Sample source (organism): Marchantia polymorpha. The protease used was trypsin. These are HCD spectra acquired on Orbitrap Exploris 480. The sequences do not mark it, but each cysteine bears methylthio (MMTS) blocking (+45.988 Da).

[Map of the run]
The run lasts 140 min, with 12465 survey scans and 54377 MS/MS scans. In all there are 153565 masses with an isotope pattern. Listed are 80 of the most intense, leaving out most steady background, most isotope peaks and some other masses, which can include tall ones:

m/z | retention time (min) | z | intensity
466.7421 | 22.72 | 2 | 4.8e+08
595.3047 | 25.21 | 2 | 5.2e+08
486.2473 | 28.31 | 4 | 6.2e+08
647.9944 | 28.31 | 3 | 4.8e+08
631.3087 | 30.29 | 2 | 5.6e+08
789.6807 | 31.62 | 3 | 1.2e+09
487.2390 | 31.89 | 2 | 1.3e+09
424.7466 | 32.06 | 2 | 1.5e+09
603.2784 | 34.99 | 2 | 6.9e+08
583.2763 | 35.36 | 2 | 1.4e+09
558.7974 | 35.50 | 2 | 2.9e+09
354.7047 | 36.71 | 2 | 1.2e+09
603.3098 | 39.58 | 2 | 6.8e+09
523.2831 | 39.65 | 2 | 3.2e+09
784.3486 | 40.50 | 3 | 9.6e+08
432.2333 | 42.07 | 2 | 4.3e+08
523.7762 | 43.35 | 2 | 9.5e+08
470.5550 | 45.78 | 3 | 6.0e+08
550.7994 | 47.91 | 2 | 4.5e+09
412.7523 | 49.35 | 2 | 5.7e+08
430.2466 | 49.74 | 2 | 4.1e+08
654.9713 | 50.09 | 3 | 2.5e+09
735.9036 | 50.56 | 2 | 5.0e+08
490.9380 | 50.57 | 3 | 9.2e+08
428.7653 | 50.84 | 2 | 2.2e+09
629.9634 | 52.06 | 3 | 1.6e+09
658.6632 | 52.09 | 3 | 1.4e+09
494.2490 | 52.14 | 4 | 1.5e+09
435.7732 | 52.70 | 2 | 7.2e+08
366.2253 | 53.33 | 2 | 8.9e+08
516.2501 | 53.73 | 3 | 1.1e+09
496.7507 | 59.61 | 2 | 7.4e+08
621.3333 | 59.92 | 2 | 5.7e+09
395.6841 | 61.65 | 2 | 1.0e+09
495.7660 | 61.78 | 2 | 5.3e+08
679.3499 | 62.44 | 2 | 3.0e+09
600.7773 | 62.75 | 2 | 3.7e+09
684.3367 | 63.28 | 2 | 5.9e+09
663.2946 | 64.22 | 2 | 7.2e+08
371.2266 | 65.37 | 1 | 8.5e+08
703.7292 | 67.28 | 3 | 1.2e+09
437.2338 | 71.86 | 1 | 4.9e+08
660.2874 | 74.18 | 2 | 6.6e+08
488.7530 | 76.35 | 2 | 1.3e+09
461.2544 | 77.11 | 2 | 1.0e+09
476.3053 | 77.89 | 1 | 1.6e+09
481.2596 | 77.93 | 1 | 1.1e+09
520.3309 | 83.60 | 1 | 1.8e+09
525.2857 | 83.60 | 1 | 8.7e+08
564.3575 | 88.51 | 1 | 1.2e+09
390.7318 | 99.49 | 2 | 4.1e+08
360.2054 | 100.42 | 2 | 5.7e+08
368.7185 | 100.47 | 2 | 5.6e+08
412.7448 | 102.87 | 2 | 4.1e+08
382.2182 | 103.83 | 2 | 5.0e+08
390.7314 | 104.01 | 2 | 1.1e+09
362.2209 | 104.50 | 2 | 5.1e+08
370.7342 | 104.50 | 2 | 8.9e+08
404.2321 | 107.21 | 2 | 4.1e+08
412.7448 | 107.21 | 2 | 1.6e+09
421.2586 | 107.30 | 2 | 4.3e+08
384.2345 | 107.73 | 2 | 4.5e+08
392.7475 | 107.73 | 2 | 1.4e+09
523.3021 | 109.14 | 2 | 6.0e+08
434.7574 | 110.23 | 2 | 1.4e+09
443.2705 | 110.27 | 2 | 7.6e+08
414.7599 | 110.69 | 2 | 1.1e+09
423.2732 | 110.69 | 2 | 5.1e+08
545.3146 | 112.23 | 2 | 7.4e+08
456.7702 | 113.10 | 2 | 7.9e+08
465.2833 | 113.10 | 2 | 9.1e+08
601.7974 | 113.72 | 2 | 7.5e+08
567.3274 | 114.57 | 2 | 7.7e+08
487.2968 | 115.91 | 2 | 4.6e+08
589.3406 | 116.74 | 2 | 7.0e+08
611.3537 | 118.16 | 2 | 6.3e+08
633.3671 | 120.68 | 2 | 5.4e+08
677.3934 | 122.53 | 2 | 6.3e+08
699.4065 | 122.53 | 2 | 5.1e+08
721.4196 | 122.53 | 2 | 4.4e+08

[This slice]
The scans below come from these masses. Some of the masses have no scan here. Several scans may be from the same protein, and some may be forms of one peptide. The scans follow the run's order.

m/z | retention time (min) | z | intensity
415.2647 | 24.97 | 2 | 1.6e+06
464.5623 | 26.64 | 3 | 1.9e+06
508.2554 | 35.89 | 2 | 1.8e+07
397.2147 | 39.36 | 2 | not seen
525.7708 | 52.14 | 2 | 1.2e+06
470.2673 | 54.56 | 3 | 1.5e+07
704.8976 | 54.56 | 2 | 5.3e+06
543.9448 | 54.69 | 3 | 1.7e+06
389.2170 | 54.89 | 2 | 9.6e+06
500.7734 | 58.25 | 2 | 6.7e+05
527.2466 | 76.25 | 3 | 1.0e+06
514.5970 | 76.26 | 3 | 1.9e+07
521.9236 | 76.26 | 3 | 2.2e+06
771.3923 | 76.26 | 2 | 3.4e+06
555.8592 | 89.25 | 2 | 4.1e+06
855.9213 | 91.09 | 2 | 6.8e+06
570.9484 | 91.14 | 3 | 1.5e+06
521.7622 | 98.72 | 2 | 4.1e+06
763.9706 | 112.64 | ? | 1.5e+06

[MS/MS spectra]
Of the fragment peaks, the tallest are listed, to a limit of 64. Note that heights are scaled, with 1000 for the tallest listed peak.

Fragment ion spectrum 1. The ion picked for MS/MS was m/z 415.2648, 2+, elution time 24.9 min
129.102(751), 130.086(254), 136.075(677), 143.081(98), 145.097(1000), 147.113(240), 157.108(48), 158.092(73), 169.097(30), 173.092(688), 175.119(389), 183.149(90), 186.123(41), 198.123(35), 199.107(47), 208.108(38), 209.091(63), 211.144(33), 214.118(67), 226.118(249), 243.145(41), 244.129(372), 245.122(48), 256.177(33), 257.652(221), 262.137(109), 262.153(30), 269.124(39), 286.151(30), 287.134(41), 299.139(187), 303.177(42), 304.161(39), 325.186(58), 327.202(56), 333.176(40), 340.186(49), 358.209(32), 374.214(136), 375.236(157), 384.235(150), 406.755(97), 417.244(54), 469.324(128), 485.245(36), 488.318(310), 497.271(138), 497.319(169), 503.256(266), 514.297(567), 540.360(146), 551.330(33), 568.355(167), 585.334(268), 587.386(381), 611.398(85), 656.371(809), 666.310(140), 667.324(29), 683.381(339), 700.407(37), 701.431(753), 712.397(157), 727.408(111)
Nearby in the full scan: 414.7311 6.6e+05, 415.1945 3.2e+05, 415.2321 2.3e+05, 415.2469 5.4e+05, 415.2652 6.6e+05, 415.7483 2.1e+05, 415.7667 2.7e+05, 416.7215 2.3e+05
Matched peaks: y_1 +R (175.119), y_2 +S (262.153), y_3 +I (375.236), y_4 +L (488.318), y_5 +V (587.386), y_6 +N (701.431), b_2 +KN (243.145), y_1-18 (157.108), y_1-17 (158.092), y_2-17 (245.122), y_3-17 (358.209), b_2-17 (226.118), b_3-17 (325.186), precursor-17^2 (406.755), internal-NVL (327.202)
Shortlist:
- KNVLISR (prob. 0.99)
Likely also present: TAAAPIER, charge 2, m/z 414.73; its peaks: b_2 (173.092), b_3 (244.129), y_2 (304.161), y_3 (417.244), y_4 (514.297), y_5 (585.334), y_6 (656.371), y_7 (727.408)

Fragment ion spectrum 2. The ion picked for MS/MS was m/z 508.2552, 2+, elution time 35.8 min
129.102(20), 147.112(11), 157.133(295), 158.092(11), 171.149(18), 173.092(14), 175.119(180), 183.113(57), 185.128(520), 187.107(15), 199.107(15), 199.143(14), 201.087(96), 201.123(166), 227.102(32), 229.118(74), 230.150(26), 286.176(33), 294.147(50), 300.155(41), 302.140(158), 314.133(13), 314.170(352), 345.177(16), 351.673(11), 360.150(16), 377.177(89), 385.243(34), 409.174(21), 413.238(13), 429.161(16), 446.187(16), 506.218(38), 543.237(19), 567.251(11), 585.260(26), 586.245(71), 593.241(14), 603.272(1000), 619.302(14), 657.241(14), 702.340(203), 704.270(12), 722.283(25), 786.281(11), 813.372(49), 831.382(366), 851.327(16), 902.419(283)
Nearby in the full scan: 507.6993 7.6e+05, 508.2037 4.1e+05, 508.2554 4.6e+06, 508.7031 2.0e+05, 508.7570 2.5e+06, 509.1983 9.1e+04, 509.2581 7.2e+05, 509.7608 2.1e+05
Matched peaks: y_1 +R (175.119), y_3 +SD (377.177), y_4 +E (506.218), y_5 +P (603.272), y_5^2 (302.140), y_6 +V (702.340), y_6^2 (351.673), y_7 +E (831.382), y_8 +A (902.419), b_2 +IA (185.128), b_3 +E (314.170), b_4 +V (413.238), y_1-17 (158.092), y_3-17 (360.150), y_5-18 (585.260), y_5-17 (586.245), y_7-18 (813.372), a_2 (157.133), a_3 (286.176), a_4 (385.243), internal-AE-28 (173.092), internal-PE-28 (199.107), internal-AE (201.087), internal-EV-28 (201.123), internal-PE (227.102), internal-EV (229.118), internal-AEV (300.155), internal-PES (314.133), internal-PESD (429.161)
Shortlist:
- IAEVPESDR (prob. 0.99)

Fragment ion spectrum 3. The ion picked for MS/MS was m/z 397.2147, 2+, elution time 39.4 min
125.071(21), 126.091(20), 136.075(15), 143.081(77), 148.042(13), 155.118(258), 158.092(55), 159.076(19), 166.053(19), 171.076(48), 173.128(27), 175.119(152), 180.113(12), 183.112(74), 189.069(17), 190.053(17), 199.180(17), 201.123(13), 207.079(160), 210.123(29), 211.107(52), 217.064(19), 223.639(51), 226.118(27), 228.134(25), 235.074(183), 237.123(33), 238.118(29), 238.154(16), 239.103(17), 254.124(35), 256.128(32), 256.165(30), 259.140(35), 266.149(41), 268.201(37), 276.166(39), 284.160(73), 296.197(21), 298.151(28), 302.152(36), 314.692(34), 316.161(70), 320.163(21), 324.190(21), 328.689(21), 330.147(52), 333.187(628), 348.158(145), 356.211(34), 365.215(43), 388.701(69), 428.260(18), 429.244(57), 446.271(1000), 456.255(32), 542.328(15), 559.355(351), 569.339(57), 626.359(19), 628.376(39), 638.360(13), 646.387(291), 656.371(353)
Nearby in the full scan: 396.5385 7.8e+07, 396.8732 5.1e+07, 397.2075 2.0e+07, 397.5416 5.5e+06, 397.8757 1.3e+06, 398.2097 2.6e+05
Matched peaks: y_1 +R (175.119), y_2 +T (276.166), y_3 +G (333.187), y_4 +L (446.271), y_4^2 (223.639), y_5 +I (559.355), y_6 +S (646.387), b_2 +M(+15.99)S (235.074), b_3 +I (348.158), y_1-17 (158.092), y_2-17 (259.140), y_3-17 (316.161), y_4-18 (428.260), y_4-17 (429.244), y_5-17 (542.328), y_6-18 (628.376), y_6-18^2 (314.692), b_2-64 (171.076), b_2-18 (217.064), b_3-64 (284.160), b_3-18 (330.147), a_2 (207.079), a_3 (320.163), precursor-64^2 (365.215), precursor-17^2 (388.701), internal-GT (159.076), internal-SI-28 (173.128), internal-SI-18 (183.112), internal-SI (201.123)
Shortlist:
- M(+15.99)SILGTR (prob. 0.99)

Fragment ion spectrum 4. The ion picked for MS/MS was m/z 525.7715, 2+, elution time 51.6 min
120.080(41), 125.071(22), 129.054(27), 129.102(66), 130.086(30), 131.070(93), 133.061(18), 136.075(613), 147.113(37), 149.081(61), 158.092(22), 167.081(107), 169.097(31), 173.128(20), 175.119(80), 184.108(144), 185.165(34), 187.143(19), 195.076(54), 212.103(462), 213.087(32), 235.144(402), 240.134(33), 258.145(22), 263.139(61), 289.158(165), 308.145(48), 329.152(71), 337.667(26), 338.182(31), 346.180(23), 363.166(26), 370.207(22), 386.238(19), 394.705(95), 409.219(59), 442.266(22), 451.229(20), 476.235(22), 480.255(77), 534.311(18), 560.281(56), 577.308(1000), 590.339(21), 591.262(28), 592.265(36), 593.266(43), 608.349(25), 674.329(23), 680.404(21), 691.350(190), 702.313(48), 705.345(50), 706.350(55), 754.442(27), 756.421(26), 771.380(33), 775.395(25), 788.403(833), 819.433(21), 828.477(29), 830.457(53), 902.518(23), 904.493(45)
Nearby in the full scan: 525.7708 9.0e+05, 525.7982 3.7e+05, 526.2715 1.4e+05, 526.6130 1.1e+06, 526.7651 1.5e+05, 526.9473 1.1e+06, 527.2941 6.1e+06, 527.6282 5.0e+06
Matched peaks: y_1 +R (175.119), y_2 +Y (338.182), y_3 +A (409.219), y_4 +A (480.255), y_5 +P (577.308), y_5^2 (289.158), y_6 +N (691.350), y_6^2 (346.180), y_7 +P (788.403), y_7^2 (394.705), y_8^2 +Y (476.235), b_2 +VY (263.139), y_1-17 (158.092), y_5-17 (560.281), y_6-17 (674.329), y_6-17^2 (337.667), y_7-17 (771.380), a_2 (235.144), internal-PA (169.097), internal-PN-28 (184.108), internal-PN (212.103), internal-PAA (240.134), internal-PNPAA (451.229), imm(Y) (136.075)
Shortlist:
- VYPNPAAYR (prob. 0.99)

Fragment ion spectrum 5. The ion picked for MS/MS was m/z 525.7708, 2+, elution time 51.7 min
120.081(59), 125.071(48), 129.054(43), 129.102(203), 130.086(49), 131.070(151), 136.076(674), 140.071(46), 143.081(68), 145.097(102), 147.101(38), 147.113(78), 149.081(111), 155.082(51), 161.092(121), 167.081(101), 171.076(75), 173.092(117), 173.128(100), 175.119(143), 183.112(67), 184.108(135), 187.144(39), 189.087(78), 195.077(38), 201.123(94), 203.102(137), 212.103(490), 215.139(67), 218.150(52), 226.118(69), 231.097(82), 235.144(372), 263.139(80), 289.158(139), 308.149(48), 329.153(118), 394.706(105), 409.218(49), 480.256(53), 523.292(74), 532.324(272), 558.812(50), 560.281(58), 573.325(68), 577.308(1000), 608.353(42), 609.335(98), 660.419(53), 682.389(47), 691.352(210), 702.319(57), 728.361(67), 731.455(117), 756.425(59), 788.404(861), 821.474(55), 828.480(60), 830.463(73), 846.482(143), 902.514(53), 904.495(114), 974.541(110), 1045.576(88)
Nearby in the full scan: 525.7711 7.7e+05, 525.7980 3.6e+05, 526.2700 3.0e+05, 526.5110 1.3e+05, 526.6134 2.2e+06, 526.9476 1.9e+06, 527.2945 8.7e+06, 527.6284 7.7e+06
Same precursor as scan 4 and at about the same time. Shared peaks include scan 4's y_1, y_3, y_4, y_5, y_5^2, y_6, y_7 and y_7^2.
Matched peaks: y_1 +R (175.119), y_3 +AY (409.218), y_4 +A (480.256), y_5 +P (577.308), y_5^2 (289.158), y_6 +N (691.352), y_7 +P (788.404), y_7^2 (394.706), b_2 +VY (263.139), y_5-17 (560.281), a_2 (235.144), internal-AA (143.081), internal-PN-28 (184.108), internal-PN (212.103), imm(Y) (136.076)
Shortlist:
- VYPNPAAYR (prob. 0.99)

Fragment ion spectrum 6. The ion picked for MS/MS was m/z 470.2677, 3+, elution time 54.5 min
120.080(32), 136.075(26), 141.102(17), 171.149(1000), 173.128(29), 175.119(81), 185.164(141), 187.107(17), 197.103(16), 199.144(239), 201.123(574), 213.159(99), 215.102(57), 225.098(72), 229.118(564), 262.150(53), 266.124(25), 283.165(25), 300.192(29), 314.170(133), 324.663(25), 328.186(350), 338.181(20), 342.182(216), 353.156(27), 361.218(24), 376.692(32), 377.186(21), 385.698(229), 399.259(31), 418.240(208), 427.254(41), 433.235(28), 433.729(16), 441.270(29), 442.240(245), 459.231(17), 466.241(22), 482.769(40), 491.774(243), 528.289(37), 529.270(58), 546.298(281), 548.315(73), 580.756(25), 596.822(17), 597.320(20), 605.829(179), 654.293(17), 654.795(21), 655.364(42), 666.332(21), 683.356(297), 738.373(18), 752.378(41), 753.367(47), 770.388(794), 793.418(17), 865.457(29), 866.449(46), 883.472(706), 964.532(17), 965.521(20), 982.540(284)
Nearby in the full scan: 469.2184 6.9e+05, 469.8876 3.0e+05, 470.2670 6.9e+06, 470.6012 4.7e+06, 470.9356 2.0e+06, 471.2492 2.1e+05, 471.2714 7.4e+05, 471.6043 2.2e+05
Matched peaks: y_1 +R (175.119), y_2 +S (262.150), y_3 +V (361.218), y_4 +G (418.240), y_5 +Q (546.298), y_6 +H (683.356), y_6^2 (342.182), y_7 +S (770.388), y_7^2 (385.698), y_8 +L (883.472), y_8^2 (442.240), y_9 +V (982.540), y_9^2 (491.774), y_10^2 +I (548.315), y_11^2 +D (605.829), y_12^2 +V (655.364), b_2 +VV (199.144), b_3 +D (314.170), b_4 +I (427.254), y_5-18 (528.289), y_5-17 (529.270), y_6-17 (666.332), y_7-18 (752.378), y_7-17 (753.367), y_7-18^2 (376.692), y_7-17^2 (377.186), y_8-18 (865.457), y_8-17 (866.449), y_8-18^2 (433.235), y_8-17^2 (433.729), y_9-18 (964.532), y_9-17 (965.521), y_9-18^2 (482.769), y_11-18^2 (596.822), y_11-17^2 (597.320), a_2 (171.149), a_4 (399.259), internal-LS-28 (173.128), internal-IV-28 (185.164), internal-VS (187.107), internal-SH-28 (197.103), internal-LS (201.123), internal-IV (213.159), internal-VD (215.102), internal-SH (225.098), internal-DI (229.118), internal-HQ (266.124), internal-VLS (300.192), internal-VDI (328.186), internal-LSH (338.181), internal-SHQ (353.156), internal-DIVL (441.270), internal-LSHQ (466.241)
Shortlist:
- VVDIVLSHQGVSR (prob. 0.99)

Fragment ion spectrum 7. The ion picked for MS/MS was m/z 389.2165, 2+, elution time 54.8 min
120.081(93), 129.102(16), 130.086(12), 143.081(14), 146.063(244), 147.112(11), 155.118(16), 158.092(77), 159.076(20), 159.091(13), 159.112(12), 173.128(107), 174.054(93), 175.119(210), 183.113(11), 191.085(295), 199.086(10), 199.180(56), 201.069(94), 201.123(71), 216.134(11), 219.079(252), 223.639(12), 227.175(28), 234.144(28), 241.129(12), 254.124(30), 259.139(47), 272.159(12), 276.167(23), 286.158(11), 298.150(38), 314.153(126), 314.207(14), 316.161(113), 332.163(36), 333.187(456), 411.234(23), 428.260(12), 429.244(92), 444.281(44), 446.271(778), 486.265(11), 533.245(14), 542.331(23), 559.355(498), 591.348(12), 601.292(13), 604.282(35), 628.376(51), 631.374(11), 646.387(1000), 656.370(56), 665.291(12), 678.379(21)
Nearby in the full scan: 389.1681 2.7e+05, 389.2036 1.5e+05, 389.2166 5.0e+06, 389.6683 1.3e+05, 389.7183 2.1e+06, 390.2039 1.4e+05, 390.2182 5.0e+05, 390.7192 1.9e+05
Compared with scan 3, this peptide measures about 16.00 Da lighter. The peaks in common include scan 3's y_1, y_2, y_3, y_4, y_4^2, y_5 and y_6. Shifted by that mass: that scan's b_2 to 219.079, b_3 to 332.163.
Matched peaks: y_1 +R (175.119), y_2 +T (276.167), y_3 +G (333.187), y_4 +L (446.271), y_4^2 (223.639), y_5 +I (559.355), y_6 +S (646.387), b_2 +MS (219.079), b_3 +I (332.163), y_1-17 (158.092), y_2-17 (259.139), y_3-17 (316.161), y_4-18 (428.260), y_4-17 (429.244), y_5-17 (542.331), y_6-18 (628.376), b_2-18 (201.069), b_3-18 (314.153), a_2 (191.085), internal-GT (159.076), internal-SI-28 (173.128), internal-SI-18 (183.113), internal-IL-28 (199.180), internal-SI (201.123), internal-IL (227.175), internal-LGT (272.159), internal-SIL (314.207)
Shortlist:
- MSILGTR (prob. 0.99)

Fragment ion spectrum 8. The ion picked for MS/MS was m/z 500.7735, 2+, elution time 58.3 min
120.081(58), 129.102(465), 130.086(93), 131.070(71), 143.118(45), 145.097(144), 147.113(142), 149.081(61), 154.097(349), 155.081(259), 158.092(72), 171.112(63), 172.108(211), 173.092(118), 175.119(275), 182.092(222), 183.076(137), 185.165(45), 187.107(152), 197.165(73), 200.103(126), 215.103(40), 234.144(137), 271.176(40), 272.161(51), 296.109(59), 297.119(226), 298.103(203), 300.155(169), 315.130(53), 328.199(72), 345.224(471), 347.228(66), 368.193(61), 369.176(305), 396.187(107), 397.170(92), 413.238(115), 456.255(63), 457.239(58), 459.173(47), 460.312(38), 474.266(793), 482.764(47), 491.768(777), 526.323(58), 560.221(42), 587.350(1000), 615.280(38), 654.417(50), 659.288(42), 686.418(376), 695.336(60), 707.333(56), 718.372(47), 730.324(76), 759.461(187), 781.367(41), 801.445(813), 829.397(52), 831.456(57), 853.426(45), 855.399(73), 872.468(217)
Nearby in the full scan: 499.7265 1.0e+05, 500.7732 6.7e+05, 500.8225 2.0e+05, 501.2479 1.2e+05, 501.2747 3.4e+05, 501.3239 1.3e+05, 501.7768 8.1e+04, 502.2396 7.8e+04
Matched peaks: y_1 +R (175.119), y_3 +GL (345.224), y_4 +E (474.266), y_5 +I (587.350), y_6 +V (686.418), y_7 +D (801.445), b_2 +QA (200.103), b_3 +D (315.130), y_1-17 (158.092), y_2-17 (271.176), y_3-17 (328.199), y_4-18 (456.255), y_4-17 (457.239), b_2-18 (182.092), b_2-17 (183.076), b_3-18 (297.119), b_3-17 (298.103), b_4-18 (396.187), b_4-17 (397.170), b_7-18 (695.336), a_2 (172.108), precursor-18^2 (491.768), internal-GL-28 (143.118), internal-GL (171.112), internal-DV-28 (187.107), internal-DV (215.103), internal-IEG (300.155), internal-IEGL (413.238)
Shortlist:
- QADVIEGLR (prob. 0.99)

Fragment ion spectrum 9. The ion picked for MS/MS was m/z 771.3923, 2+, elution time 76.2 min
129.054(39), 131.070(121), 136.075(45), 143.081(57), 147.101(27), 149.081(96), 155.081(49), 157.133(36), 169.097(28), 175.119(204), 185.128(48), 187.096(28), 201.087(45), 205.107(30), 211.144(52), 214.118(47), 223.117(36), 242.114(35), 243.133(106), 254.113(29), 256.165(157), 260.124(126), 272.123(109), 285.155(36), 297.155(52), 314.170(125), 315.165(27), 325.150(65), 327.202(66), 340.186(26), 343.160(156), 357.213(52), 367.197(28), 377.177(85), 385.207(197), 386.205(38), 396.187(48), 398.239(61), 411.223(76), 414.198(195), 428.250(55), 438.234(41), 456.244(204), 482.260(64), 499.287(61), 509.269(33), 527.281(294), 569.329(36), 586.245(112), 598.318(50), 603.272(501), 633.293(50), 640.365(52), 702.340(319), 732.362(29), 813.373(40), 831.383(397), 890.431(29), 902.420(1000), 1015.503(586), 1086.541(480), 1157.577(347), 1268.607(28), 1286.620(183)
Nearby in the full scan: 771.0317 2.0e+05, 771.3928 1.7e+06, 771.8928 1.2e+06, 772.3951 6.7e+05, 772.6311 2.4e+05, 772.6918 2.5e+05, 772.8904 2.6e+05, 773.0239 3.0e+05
Relative to scan 2, the neutral mass is about 526.27 Da heavier. Recurring here: that scan's y_1, y_3, y_5, y_6, y_7 and y_8.
Matched peaks: y_1 +R (175.119), y_3 +SD (377.177), y_5 +PE (603.272), y_6 +V (702.340), y_7 +E (831.383), y_8 +A (902.420), y_9 +I (1015.503), y_10 +A (1086.541), y_11 +A (1157.577), y_12 +E (1286.620), b_2 +AA (143.081), b_3 +I (256.165), b_4 +E (385.207), b_5 +A (456.244), b_6 +A (527.281), b_7 +I (640.365), y_5-17 (586.245), y_7-18 (813.373), y_12-18 (1268.607), b_4-18 (367.197), b_5-18 (438.234), b_6-18 (509.269), a_4 (357.213), a_5 (428.250), a_6 (499.287), internal-AI-28 (157.133), internal-AI (185.128), internal-EA (201.087), internal-IE (243.133), internal-EAA-18 (254.113), internal-EAA (272.123), internal-AIE (314.170), internal-AAIA (327.202)
Shortlist:
- AAIEAAIAEVPESDR (prob. 0.99)

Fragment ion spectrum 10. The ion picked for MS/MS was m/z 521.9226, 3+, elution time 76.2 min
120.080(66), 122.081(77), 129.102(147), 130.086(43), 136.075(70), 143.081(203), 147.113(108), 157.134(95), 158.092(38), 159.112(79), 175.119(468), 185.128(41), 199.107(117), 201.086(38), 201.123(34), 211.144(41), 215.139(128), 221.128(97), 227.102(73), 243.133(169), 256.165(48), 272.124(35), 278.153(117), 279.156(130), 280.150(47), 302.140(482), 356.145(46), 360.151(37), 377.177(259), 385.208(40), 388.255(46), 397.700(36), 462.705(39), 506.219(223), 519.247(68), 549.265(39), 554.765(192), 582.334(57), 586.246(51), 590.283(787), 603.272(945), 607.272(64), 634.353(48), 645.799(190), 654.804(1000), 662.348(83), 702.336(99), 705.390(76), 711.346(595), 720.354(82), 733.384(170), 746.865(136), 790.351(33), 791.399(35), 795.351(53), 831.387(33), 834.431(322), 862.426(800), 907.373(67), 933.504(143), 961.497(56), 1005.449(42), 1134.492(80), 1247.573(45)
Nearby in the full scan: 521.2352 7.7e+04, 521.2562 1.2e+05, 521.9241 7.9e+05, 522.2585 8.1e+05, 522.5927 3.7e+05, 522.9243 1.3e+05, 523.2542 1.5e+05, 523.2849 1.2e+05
Matched peaks: no assignments
Shortlist: no confident match

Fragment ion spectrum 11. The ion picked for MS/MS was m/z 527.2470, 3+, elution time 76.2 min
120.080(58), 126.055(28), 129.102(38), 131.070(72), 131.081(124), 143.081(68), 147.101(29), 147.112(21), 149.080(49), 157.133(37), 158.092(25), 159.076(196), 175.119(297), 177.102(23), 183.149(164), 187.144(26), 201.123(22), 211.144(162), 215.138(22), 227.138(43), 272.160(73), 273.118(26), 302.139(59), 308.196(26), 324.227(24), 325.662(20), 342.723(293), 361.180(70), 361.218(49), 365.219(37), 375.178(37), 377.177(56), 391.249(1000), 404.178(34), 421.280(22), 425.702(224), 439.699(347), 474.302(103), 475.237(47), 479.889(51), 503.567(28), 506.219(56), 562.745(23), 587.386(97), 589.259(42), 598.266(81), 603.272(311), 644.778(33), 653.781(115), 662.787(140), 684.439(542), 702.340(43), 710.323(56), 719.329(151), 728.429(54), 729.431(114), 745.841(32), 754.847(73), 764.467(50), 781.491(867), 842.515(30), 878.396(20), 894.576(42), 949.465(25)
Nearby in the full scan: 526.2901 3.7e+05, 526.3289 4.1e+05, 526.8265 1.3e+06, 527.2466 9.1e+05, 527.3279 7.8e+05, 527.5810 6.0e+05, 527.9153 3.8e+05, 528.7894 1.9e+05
Matched peaks: no assignments
Shortlist: unassigned

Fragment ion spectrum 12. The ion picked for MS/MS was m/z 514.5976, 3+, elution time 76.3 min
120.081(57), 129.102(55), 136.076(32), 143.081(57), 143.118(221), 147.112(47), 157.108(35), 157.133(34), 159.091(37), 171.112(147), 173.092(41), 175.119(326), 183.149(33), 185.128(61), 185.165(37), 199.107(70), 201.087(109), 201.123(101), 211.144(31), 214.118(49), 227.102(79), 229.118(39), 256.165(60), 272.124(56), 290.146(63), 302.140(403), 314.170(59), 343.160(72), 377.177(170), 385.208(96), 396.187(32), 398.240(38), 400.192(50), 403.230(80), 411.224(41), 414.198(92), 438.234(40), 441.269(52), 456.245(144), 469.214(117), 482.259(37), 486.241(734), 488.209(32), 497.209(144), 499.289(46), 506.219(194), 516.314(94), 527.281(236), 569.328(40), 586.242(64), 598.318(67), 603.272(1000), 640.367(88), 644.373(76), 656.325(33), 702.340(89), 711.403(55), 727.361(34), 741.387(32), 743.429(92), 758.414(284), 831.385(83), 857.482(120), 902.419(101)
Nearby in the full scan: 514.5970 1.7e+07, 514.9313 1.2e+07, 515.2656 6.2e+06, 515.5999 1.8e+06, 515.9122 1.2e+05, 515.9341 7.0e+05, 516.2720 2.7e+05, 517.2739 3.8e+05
Same neutral mass as scan 9, at another charge and at about the same time. Recurring here: that scan's b_6, b_7, y_1, y_3, y_5, y_6, y_7 and y_8.
Matched peaks: y_1 +R (175.119), y_2 +D (290.146), y_3 +S (377.177), y_4 +E (506.219), y_5 +P (603.272), y_5^2 (302.140), y_6 +V (702.340), y_7 +E (831.385), y_8 +A (902.419), b_2 +AA (143.081), b_3 +I (256.165), b_4 +E (385.208), b_5 +A (456.245), b_6 +A (527.281), b_7 +I (640.367), b_8 +A (711.403), y_1-18 (157.108), y_4-18 (488.209), y_5-17 (586.242), y_6-17^2 (343.160), y_14-17^2 (727.361), b_5-18 (438.234), a_6 (499.289), internal-AI-28 (157.133), internal-EA-28 (173.092), internal-AI (185.128), internal-PE-28 (199.107), internal-EA (201.087), internal-EV-28 (201.123), internal-PE (227.102), internal-EV (229.118), internal-EAA (272.124), internal-AIE (314.170)
Shortlist:
- AAIEAAIAEVPESDR (prob. 0.99)

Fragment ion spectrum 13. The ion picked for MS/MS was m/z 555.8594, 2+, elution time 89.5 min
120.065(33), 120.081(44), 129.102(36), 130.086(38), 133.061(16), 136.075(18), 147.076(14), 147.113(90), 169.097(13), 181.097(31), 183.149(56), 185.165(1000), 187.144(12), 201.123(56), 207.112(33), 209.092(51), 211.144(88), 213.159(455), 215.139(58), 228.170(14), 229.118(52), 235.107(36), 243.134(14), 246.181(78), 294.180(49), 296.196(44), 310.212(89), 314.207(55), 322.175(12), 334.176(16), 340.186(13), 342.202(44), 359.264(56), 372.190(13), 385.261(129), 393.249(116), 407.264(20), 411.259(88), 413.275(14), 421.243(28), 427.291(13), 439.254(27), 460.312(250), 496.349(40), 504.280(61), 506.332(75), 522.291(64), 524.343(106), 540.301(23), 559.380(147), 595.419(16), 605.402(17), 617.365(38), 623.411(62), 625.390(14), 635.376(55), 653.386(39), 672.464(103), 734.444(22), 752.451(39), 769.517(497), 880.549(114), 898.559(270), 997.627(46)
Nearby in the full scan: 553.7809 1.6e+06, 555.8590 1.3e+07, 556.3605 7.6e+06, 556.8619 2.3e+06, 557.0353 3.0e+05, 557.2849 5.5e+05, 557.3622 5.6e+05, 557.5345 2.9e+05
Matched peaks: y_1 +K (147.113), y_2 +V (246.181), y_3 +L (359.264), y_4 +T (460.312), y_5 +V (559.380), y_6 +L (672.464), y_7 +P (769.517), y_7^2 (385.261), y_8 +E (898.559), y_9 +V (997.627), b_2 +LV (213.159), b_3 +E (342.202), b_4 +P (439.254), b_7 +LVT (752.451), y_1-18 (129.102), y_1-17 (130.086), y_2-18 (228.170), y_8-18 (880.549), b_4-18 (421.243), b_7-18 (734.444), a_2 (185.165), a_3 (314.207), a_4 (411.259), internal-PL-28 (183.149), internal-TL-28 (187.144), internal-VT (201.123), internal-PL (211.144), internal-TL (215.139), internal-VE (229.118), internal-PLV (310.212), internal-EPL-18 (322.175), internal-EPL (340.186), internal-VTLV (413.275), internal-LVTL (427.291), internal-PLVTL (524.343), internal-PLVTLV (623.411)
Shortlist:
- LVEPLVTLVK (prob. 0.99)

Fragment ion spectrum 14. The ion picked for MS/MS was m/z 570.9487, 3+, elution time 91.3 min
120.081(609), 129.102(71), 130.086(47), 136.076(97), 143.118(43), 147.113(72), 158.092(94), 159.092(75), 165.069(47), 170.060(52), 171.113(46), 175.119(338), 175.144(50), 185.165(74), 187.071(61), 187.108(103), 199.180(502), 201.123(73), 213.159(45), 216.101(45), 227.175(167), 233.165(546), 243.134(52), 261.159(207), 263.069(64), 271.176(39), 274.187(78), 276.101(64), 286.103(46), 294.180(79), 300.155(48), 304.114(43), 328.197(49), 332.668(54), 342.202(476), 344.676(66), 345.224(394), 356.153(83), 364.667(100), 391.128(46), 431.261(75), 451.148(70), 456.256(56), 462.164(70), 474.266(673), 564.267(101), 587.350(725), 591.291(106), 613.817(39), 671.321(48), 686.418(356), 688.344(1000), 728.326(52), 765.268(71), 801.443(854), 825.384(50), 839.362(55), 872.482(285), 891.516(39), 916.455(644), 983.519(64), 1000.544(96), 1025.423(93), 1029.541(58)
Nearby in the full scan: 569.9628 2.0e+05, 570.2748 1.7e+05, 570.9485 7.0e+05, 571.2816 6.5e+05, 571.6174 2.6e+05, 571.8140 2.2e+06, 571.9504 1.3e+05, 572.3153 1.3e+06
Compared with scan 8, the neutral mass is about 710.29 Da heavier. Recurring here: that scan's y_1, y_3, y_4, y_5, y_6 and y_7. Moved by the same mass: that scan's b_3 to 1025.423 (b_9 here).
Matched peaks: y_1 +R (175.119), y_3 +GL (345.224), y_4 +E (474.266), y_5 +I (587.350), y_5^2 (294.180), y_6 +V (686.418), y_7 +D (801.443), y_8 +A (872.482), y_9 +Q (1000.544), b_2 +LF (261.159), b_5 +STD (564.267), b_7 +M(+15.99)Q (839.362), b_9 +AD (1025.423), y_1-17 (158.092), y_2-17 (271.176), y_3-17 (328.197), y_4-18 (456.256), y_9-17 (983.519), a_2 (233.165), internal-GL-28 (143.118), internal-GL (171.113), internal-VI-28 (185.165), internal-AD (187.071), internal-VI (213.159), internal-IE (243.134), internal-DM(+15.99) (263.069), internal-M(+15.99)Q (276.101), internal-STD-18 (286.103), internal-IEG (300.155), internal-STD (304.114), internal-DM(+15.99)Q (391.128), internal-STDM(+15.99) (451.148), internal-DM(+15.99)QA (462.164), imm(F) (120.081)
Shortlist:
- LFSTDM(+15.99)QADVIEGLR (prob. 0.99)
Likely also present: LIDLPGMEVR, charge 2, m/z 571.81; its peaks: b_2 (227.175), y_2 (274.187), b_3 (342.202), y_5 (591.291), y_6 (688.344), y_8 (916.455), y_9 (1029.541)

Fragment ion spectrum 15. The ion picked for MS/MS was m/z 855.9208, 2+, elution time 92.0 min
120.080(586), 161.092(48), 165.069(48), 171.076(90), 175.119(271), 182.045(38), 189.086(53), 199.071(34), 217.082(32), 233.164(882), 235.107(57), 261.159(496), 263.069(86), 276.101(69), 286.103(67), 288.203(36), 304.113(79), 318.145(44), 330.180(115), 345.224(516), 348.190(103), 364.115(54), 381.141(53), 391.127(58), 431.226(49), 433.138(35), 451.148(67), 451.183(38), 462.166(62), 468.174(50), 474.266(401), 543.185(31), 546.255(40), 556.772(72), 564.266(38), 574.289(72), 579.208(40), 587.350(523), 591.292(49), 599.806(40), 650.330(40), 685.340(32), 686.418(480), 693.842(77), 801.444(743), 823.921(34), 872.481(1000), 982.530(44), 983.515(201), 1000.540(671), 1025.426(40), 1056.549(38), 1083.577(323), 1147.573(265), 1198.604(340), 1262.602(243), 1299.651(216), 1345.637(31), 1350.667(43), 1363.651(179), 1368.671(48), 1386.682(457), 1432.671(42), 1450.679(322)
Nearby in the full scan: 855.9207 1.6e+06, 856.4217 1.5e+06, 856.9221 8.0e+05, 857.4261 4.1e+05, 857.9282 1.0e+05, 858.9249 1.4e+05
The same neutral mass as scan 14, at another charge. Shared peaks include that scan's y_1, y_3, y_4, y_5, y_6, y_7, y_8 and y_9.
Matched peaks: y_1 +R (175.119), y_2 +L (288.203), y_3 +G (345.224), y_4 +E (474.266), y_5 +I (587.350), y_6 +V (686.418), y_7 +D (801.444), y_8 +A (872.481), y_9 +Q (1000.540), y_10 +M(+15.99) (1147.573), y_10^2 (574.289), y_11 +D (1262.602), y_12 +T (1363.651), y_13 +S (1450.679), b_2 +LF (261.159), b_3 +S (348.190), b_5 +TD (564.266), b_9 (1025.426), y_9-18 (982.530), y_9-17 (983.515), y_10-64 (1083.577), y_11-64 (1198.604), y_12-64 (1299.651), y_12-18 (1345.637), y_13-64 (1386.682), y_13-18 (1432.671), b_3-18 (330.180), b_4-18 (431.226), b_5-18 (546.255), a_2 (233.164), precursor-64^2 (823.921), internal-ST-28 (161.092), internal-ST-18 (171.076), internal-ST (189.086), internal-TD-18 (199.071), internal-TD (217.082), internal-FS (235.107), internal-DM(+15.99) (263.069), internal-M(+15.99)Q (276.101), internal-STD-18 (286.103), internal-STD (304.113), internal-TDM(+15.99) (364.115), internal-DM(+15.99)Q (391.127), internal-STDM(+15.99) (451.148), internal-FSTD (451.183), internal-DM(+15.99)QA (462.166), imm(F) (120.080)
Shortlist:
- LFSTDM(+15.99)QADVIEGLR (prob. 0.99)

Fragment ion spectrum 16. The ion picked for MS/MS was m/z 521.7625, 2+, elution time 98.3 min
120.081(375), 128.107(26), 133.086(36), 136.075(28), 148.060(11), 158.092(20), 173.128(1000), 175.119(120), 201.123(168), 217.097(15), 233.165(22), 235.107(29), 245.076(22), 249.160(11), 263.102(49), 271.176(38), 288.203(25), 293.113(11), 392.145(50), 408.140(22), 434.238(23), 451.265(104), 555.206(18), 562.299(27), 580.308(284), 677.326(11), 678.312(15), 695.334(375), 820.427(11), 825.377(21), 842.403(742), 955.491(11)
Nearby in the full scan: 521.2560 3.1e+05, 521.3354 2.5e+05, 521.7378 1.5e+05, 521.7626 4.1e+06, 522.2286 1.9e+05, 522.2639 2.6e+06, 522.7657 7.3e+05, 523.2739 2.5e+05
Matched peaks: y_1 +R (175.119), y_2 +L (288.203), y_3 +Y (451.265), y_4 +E (580.308), y_5 +D (695.334), y_6 +F (842.403), y_7 +L (955.491), b_2 +SL (201.123), y_1-17 (158.092), y_2-17 (271.176), y_3-17 (434.238), y_4-18 (562.299), y_5-18 (677.326), y_5-17 (678.312), y_6-17 (825.377), a_2 (173.128), internal-FD-28 (235.107), internal-DE (245.076), internal-FD (263.102), internal-EY (293.113), internal-FDE (392.145), internal-DEY (408.140), internal-FDEY (555.206), imm(F) (120.081), imm(Y) (136.075)
Shortlist:
- SLFDEYLR (prob. 0.99)

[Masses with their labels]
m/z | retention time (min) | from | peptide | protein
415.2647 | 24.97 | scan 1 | KNVLISR | Uncharacterized protein (A0A176WL04)
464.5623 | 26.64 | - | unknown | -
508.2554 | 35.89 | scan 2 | IAEVPESDR | Uncharacterized protein (A0A176WL04)
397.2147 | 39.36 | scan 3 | M(+15.99)SILGTR | Uncharacterized protein (A0A176WL04)
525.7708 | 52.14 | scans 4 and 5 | VYPNPAAYR | Uncharacterized protein (A0A176WL04)
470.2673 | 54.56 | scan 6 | VVDIVLSHQGVSR | Uncharacterized protein (A0A176WL04)
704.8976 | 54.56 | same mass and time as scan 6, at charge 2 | VVDIVLSHQGVSR | Uncharacterized protein (A0A176WL04)
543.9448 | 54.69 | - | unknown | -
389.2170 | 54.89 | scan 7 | MSILGTR | Uncharacterized protein (A0A176WL04)
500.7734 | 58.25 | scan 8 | QADVIEGLR | Uncharacterized protein (A0A176WL04)
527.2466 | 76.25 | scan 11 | unknown | -
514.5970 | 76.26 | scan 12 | AAIEAAIAEVPESDR | Uncharacterized protein (A0A176WL04)
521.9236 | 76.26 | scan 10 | unknown | -
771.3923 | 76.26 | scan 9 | AAIEAAIAEVPESDR | Uncharacterized protein (A0A176WL04)
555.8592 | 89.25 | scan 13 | LVEPLVTLVK | Uncharacterized protein (A0A176WL04)
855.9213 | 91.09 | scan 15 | LFSTDM(+15.99)QADVIEGLR | Uncharacterized protein (A0A176WL04)
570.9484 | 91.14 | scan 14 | LFSTDM(+15.99)QADVIEGLR | Uncharacterized protein (A0A176WL04)
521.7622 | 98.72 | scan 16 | SLFDEYLR | Uncharacterized protein (A0A176WL04)
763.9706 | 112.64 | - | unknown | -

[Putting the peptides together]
- Scans 1, 2, 3, 4, 5, 6, 7, 8, 9, 12, 13, 14, 15 and 16: 10 peptides of Uncharacterized protein (AXG93_399s1250, A0A176WL04). These scans cover residues 818-824, 859-873, 879-888, 904-911, 915-929, 939-958 and 964-972 of its 2243 residues.